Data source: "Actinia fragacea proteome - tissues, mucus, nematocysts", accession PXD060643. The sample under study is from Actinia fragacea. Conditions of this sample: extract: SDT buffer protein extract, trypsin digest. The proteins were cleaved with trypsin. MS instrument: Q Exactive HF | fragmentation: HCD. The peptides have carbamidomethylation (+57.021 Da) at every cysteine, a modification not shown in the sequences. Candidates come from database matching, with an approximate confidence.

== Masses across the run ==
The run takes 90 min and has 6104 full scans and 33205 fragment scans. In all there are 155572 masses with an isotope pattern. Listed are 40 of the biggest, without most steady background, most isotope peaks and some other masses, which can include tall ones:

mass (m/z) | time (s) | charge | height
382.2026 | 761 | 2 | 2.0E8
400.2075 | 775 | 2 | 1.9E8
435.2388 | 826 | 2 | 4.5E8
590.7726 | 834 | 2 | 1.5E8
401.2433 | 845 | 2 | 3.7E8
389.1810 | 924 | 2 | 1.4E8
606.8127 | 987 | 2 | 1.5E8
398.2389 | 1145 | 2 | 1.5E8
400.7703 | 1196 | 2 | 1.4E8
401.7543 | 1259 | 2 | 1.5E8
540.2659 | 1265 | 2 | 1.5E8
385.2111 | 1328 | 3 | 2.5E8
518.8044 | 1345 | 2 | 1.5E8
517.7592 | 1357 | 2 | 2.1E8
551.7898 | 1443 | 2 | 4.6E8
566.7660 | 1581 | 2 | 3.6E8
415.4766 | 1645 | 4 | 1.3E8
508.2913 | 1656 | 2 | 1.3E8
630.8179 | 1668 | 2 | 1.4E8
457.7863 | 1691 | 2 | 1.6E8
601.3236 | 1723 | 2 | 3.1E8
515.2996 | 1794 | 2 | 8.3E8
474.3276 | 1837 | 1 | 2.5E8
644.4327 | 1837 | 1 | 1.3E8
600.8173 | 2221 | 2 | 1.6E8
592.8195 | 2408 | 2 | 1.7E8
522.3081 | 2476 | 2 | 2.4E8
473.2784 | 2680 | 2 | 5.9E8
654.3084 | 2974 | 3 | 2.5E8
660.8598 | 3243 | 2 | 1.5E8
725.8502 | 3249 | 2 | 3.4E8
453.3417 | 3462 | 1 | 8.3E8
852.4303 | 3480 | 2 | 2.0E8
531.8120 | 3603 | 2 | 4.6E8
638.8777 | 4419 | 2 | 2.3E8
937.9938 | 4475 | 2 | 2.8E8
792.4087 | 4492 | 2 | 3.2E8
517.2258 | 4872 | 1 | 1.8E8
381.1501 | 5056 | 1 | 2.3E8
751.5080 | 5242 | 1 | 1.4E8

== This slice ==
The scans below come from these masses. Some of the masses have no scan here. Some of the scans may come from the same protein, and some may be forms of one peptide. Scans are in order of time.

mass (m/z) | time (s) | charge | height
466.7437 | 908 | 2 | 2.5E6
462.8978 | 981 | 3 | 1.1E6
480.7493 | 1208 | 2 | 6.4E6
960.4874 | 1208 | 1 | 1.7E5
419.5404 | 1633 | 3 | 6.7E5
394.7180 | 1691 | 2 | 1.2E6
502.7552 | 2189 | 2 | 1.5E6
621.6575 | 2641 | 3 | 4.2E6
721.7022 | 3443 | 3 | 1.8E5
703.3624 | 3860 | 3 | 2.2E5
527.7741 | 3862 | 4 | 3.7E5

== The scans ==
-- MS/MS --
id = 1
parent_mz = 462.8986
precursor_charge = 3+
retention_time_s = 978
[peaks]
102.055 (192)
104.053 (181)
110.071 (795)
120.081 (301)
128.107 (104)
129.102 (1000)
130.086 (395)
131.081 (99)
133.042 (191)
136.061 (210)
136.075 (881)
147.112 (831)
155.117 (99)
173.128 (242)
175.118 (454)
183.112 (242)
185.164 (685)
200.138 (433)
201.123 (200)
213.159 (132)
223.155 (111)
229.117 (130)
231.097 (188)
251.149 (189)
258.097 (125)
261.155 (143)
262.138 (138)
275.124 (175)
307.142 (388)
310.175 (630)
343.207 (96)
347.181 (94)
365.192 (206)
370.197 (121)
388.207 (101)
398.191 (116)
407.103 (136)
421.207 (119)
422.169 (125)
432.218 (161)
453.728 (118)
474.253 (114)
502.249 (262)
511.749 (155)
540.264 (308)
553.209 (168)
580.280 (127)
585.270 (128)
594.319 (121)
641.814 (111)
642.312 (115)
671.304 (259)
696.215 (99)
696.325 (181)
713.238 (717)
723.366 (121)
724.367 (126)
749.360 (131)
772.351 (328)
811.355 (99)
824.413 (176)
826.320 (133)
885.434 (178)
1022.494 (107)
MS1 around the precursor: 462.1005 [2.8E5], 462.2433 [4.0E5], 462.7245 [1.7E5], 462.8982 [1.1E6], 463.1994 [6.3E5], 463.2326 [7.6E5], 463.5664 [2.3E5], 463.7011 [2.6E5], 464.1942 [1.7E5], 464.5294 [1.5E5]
Matches:
1) NLHHITMTEYK | near certain, 99%
Protein: 2,3-bisphosphoglycerate-independent phosphoglycerate mutase (LOC116302246, A0A6P8IKM3, Actinia tenebrosa)
Peak assignments:
mz,ion
102.055,imm E
104.053,imm M
110.071,imm H
129.102,y1-H2O
130.086,y1-NH3
136.075,imm Y
147.112,y1
200.138,a2
223.155,internal LH-CO
231.097,internal TE
251.149,internal LH
275.124,internal HH
310.175,y2
347.181,b3-H2O
365.192,b3
388.207,internal LHH
421.207,y3-H2O
474.253,a4
502.249,b4
511.749,y8 2+
540.264,y4
580.280,y9 2+
671.304,y5
772.351,y6
885.434,y7
1022.494,y8

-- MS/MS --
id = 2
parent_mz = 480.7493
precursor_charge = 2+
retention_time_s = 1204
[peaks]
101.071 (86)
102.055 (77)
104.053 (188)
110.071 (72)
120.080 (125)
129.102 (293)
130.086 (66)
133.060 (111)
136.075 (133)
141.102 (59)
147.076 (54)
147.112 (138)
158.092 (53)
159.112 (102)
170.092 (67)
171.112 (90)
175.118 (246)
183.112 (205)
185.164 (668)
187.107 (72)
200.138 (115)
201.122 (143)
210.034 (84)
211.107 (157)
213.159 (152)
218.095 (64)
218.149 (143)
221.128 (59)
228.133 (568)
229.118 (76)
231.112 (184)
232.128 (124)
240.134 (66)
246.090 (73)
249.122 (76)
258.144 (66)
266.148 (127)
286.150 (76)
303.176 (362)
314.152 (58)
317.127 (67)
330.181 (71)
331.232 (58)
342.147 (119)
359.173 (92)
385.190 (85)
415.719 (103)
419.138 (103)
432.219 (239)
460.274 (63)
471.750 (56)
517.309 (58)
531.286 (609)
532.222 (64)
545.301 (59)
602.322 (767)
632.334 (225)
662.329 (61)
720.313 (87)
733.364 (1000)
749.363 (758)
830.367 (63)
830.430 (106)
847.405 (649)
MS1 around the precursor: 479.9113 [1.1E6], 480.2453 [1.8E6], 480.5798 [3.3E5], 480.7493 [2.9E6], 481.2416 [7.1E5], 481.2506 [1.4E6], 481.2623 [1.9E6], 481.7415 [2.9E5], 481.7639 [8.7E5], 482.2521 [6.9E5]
Matches:
1) INMAVEQR | near certain, 99%
Protein: 2,3-bisphosphoglycerate-independent phosphoglycerate mutase (LOC116302246, A0A6P8IKM3, Actinia tenebrosa)
Peak assignments:
mz,ion
101.071,imm Q
102.055,imm E
104.053,imm M
158.092,y1-NH3
171.112,internal AV
175.118,y1
200.138,a2
201.122,internal VE-CO
211.107,b2-NH3
218.095,internal NM-CO
228.133,b2
229.118,internal VE
246.090,internal NM
266.148,y4 2+
286.150,y2-NH3
303.176,y2
317.127,internal NMA
342.147,b3-NH3
359.173,b3
432.219,y3
531.286,y4
602.322,y5
733.364,y6
847.405,y7

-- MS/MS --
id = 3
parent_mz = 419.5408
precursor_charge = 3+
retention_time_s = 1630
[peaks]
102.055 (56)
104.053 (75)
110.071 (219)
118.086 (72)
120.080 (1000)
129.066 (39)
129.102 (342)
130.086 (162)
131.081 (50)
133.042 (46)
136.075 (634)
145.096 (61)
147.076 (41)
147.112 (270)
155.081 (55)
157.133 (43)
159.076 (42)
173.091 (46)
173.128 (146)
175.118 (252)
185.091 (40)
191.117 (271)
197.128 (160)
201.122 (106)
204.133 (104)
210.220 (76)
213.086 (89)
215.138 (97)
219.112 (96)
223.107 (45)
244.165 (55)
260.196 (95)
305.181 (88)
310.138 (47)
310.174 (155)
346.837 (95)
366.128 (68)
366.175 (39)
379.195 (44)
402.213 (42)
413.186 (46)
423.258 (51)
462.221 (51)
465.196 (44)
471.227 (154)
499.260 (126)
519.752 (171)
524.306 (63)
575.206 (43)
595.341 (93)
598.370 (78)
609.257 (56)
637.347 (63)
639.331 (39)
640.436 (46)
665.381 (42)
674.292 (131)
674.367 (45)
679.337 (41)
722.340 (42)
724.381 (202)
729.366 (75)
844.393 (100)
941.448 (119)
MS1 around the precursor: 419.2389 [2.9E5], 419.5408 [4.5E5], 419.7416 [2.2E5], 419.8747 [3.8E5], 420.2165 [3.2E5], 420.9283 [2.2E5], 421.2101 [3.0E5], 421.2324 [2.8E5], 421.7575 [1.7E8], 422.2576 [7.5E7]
Matches:
1) FAPPDMVGHTGK | near certain, 99%
Protein: 2,3-bisphosphoglycerate-independent phosphoglycerate mutase (LOC116302246, A0A6P8IKM3, Actinia tenebrosa)
Peak assignments:
mz,ion
104.053,imm M
110.071,imm H
120.080,imm F
129.102,y1-H2O
130.086,y1-NH3
131.081,internal TG-CO
147.112,y1
159.076,internal TG
185.091,internal PD-CO
191.117,a2
204.133,y2
213.086,internal PD
219.112,b2
305.181,y3
310.138,internal PPD
346.837,y10 3+
462.221,y9-H2O 2+
471.227,y9 2+
499.260,y5
519.752,y10 2+
729.366,y7
844.393,y8
941.448,y9

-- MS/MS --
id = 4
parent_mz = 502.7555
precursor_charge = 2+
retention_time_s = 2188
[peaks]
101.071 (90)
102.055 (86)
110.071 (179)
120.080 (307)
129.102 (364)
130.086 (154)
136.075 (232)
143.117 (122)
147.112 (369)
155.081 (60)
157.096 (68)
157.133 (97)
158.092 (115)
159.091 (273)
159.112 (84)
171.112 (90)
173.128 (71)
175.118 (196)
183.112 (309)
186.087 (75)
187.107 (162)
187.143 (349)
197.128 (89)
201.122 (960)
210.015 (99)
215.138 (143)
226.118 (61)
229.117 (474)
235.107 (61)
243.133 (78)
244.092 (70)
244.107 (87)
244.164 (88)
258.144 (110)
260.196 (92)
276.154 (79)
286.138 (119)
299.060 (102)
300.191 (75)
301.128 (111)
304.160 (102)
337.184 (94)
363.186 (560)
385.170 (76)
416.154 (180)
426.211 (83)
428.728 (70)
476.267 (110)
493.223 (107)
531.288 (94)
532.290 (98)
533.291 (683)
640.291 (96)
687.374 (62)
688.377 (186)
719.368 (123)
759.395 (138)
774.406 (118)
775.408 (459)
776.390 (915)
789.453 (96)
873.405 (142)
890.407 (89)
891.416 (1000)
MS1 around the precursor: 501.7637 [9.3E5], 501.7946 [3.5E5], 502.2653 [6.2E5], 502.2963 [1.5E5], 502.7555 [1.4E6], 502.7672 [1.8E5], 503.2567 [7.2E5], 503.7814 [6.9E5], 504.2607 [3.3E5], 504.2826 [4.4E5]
Matches:
1) IDGWGISEK | near certain, 99%
Protein: 2,3-bisphosphoglycerate-independent phosphoglycerate mutase (LOC116302246, A0A6P8IKM3, Actinia tenebrosa)
Peak assignments:
mz,ion
102.055,imm E
129.102,y1-H2O
130.086,y1-NH3
143.117,internal GI-CO
147.112,y1
159.091,imm W
171.112,internal GI
201.122,a2
229.117,b2
244.107,internal GW
258.144,a3
276.154,y2
286.138,b3
301.128,internal GWG
363.186,y3
416.154,internal DGWG
476.267,y4
533.291,y5
719.368,y6
776.390,y7
873.405,y8-H2O
891.416,y8

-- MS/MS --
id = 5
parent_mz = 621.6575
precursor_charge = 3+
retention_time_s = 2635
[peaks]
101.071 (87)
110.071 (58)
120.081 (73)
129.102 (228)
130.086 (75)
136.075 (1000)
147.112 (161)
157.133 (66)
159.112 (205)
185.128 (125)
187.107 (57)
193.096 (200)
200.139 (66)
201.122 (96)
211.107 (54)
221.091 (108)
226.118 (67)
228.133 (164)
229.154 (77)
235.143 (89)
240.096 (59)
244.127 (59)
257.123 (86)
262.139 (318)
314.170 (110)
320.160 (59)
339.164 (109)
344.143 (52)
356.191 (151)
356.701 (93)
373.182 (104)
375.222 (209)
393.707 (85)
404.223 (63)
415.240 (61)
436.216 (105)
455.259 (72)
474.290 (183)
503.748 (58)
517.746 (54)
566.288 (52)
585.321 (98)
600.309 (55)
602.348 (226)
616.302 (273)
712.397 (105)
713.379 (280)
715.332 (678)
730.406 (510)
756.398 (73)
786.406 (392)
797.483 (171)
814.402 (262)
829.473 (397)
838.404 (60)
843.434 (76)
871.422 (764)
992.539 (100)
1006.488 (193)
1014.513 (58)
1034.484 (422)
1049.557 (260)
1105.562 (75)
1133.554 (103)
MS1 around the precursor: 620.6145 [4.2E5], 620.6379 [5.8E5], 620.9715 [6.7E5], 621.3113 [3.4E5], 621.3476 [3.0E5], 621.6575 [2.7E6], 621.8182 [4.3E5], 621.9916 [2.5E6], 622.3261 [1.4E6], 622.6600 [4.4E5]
Matches:
1) DTRPTSGVGYVQQVIDK | near certain, 99%
Protein: 2,3-bisphosphoglycerate-independent phosphoglycerate mutase (LOC116302246, A0A6P8IKM3, Actinia tenebrosa)
Peak assignments:
mz,ion
101.071,imm Q
129.102,y1-H2O
130.086,y1-NH3
136.075,imm Y
147.112,y1
193.096,internal GY-CO
200.139,internal VQ-CO
221.091,internal GY
228.133,internal VQ
244.127,y2-H2O
257.123,internal QQ
262.139,y2
320.160,internal VGY
356.191,internal VQQ
356.701,y6-H2O 2+
373.182,b3
375.222,y3
415.240,y7 2+
436.216,b9 2+
455.259,internal VQQV
474.290,y4
517.746,b10 2+
585.321,y5-NH3
602.348,y5
712.397,y6-H2O
713.379,y6-NH3
715.332,b7
730.406,y6
786.406,a8
814.402,b8
829.473,y7
843.434,a9
871.422,b9
992.539,y8
1006.488,a10
1034.484,b10
1049.557,y9
1105.562,a11
1133.554,b11

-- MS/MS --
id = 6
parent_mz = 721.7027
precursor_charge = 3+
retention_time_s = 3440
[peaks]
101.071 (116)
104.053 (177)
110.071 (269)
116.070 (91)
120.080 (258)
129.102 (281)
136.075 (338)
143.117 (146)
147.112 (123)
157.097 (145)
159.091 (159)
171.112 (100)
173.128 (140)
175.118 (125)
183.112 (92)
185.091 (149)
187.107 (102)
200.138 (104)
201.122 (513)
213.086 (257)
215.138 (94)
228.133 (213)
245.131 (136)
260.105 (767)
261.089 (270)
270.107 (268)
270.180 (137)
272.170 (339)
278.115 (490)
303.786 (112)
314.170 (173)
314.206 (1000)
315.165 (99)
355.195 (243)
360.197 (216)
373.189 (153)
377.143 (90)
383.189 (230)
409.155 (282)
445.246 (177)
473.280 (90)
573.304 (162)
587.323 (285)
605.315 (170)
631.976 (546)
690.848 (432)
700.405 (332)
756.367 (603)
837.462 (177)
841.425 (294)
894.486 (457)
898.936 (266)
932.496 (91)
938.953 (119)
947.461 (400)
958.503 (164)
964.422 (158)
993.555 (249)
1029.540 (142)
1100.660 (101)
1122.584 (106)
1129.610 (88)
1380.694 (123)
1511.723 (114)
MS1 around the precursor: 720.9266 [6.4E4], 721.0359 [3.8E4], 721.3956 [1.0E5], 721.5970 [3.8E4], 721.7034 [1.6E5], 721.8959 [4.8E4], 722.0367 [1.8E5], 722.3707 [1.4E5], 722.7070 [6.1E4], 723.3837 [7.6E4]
Matches:
1) VGLPDGLMGNSEVGHLNIGAGR | near certain, 99%
Protein: 2,3-bisphosphoglycerate-independent phosphoglycerate mutase (LOC116302246, A0A6P8IKM3, Actinia tenebrosa)
Peak assignments:
mz,ion
104.053,imm M
110.071,imm H
129.102,a2
157.097,b2
175.118,y1
270.107,internal PDG
270.180,b3
360.197,y4
383.189,internal GLPD
473.280,y5
587.323,y6
605.315,y12 2+
631.976,y19 3+
690.848,y14 2+
700.405,y7
756.367,y15 2+
837.462,y8
841.425,y17 2+
894.486,y9
898.936,y18 2+
938.953,y19-NH3 2+
947.461,y19 2+
993.555,y10
1122.584,y11
1380.694,y14
1511.723,y15

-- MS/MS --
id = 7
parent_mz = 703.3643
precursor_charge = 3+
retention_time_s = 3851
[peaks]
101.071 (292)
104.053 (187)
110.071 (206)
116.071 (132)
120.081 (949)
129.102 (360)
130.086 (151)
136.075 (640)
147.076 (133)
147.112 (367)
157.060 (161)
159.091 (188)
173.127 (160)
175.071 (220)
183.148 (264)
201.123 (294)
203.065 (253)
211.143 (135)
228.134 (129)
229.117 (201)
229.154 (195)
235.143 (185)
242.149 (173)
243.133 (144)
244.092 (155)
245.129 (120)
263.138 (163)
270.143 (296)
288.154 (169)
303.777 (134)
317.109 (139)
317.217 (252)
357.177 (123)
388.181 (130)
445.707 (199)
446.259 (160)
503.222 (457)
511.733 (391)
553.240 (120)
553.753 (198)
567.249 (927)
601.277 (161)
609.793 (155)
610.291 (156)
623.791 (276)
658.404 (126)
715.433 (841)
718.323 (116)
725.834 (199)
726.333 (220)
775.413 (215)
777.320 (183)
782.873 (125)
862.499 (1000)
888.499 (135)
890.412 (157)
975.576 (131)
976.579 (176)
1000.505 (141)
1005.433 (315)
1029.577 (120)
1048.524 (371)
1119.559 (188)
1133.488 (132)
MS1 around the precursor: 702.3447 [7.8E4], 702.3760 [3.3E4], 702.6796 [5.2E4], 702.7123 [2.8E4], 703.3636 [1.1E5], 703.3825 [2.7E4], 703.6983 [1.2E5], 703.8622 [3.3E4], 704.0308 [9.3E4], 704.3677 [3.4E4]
Matches:
1) SDGGVHSHIDQLFGLVEAVK | near certain, 99%
Protein: 2,3-bisphosphoglycerate-independent phosphoglycerate mutase (LOC116302246, A0A6P8IKM3, Actinia tenebrosa)
Peak assignments:
mz,ion
101.071,imm Q
110.071,imm H
120.081,imm F
129.102,y1-H2O
130.086,y1-NH3
147.112,y1
175.071,a2
201.123,internal ID-CO
203.065,b2
229.117,internal ID
229.154,y2-NH3
242.149,internal QL
244.092,internal DQ
317.109,b4
317.217,y3
357.177,internal IDQ
445.707,b9 2+
446.259,y4
503.222,b10 2+
553.240,b6
567.249,b11 2+
623.791,b12 2+
658.404,y6
715.433,y7
725.834,b14 2+
726.333,b14 2+ iso1
777.320,b8
862.499,y8
890.412,b9
975.576,y9
1005.433,b10
1133.488,b11

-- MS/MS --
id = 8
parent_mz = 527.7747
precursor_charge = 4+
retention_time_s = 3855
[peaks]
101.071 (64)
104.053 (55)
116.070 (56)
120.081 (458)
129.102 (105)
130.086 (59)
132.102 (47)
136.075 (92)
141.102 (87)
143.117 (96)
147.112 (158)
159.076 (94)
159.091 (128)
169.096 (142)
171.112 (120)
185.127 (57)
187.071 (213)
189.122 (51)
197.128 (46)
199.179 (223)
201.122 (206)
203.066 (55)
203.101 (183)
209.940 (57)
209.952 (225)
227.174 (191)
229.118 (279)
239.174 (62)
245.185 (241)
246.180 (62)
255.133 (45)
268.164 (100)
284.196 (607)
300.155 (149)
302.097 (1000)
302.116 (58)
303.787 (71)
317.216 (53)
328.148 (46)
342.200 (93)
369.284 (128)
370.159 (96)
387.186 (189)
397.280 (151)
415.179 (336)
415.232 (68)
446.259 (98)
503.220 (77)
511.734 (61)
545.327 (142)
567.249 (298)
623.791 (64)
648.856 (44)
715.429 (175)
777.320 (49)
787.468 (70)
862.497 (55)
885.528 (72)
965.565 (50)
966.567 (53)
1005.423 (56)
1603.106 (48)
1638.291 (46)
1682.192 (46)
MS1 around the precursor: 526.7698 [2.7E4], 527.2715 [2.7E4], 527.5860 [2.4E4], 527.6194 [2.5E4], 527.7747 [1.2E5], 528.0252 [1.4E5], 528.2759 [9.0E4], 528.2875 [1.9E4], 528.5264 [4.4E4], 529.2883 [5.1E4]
Same neutral mass as scan 7, at another charge and at about the same time. Shared peaks include that scan's b10 2+, b11 2+, b12 2+, y1, y3, y4, y7 and y8.
Matches:
1) SDGGVHSHIDQLFGLVEAVK | near certain, 99%
Protein: 2,3-bisphosphoglycerate-independent phosphoglycerate mutase (LOC116302246, A0A6P8IKM3, Actinia tenebrosa)
Peak assignments:
mz,ion
101.071,imm Q
120.081,imm F
129.102,y1-H2O
130.086,y1-NH3
147.112,y1
203.066,b2
246.180,y2
300.155,internal VEA
317.216,y3
342.200,internal LVE
446.259,y4
503.220,b10 2+
545.327,y5
567.249,b11 2+
623.791,b12 2+
715.429,y7
777.320,b8
862.497,y8

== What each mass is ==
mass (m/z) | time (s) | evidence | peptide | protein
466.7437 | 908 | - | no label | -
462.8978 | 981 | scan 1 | NLHHITMTEYK | 2,3-bisphosphoglycerate-independent phosphoglycerate mutase (A0A6P8IKM3)
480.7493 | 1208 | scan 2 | INMAVEQR | 2,3-bisphosphoglycerate-independent phosphoglycerate mutase (A0A6P8IKM3)
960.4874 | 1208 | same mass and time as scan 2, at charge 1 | INMAVEQR | 2,3-bisphosphoglycerate-independent phosphoglycerate mutase (A0A6P8IKM3)
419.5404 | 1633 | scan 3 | FAPPDMVGHTGK | 2,3-bisphosphoglycerate-independent phosphoglycerate mutase (A0A6P8IKM3)
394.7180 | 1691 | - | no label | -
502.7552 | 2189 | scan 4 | IDGWGISEK | 2,3-bisphosphoglycerate-independent phosphoglycerate mutase (A0A6P8IKM3)
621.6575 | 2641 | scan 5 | DTRPTSGVGYVQQVIDK | 2,3-bisphosphoglycerate-independent phosphoglycerate mutase (A0A6P8IKM3)
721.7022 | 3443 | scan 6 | VGLPDGLMGNSEVGHLNIGAGR | 2,3-bisphosphoglycerate-independent phosphoglycerate mutase (A0A6P8IKM3)
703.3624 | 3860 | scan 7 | SDGGVHSHIDQLFGLVEAVK | 2,3-bisphosphoglycerate-independent phosphoglycerate mutase (A0A6P8IKM3)
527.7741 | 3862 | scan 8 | SDGGVHSHIDQLFGLVEAVK | 2,3-bisphosphoglycerate-independent phosphoglycerate mutase (A0A6P8IKM3)

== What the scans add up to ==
- Scans 1, 2, 3, 4, 5, 6, 7 and 8: 7 peptides of 2,3-bisphosphoglycerate-independent phosphoglycerate mutase (LOC116302246, A0A6P8IKM3, Actinia tenebrosa). These scans cover residues 13-21, 56-77, 86-93, 122-141, 158-174, 291-301 and 401-412 of its 515 residues.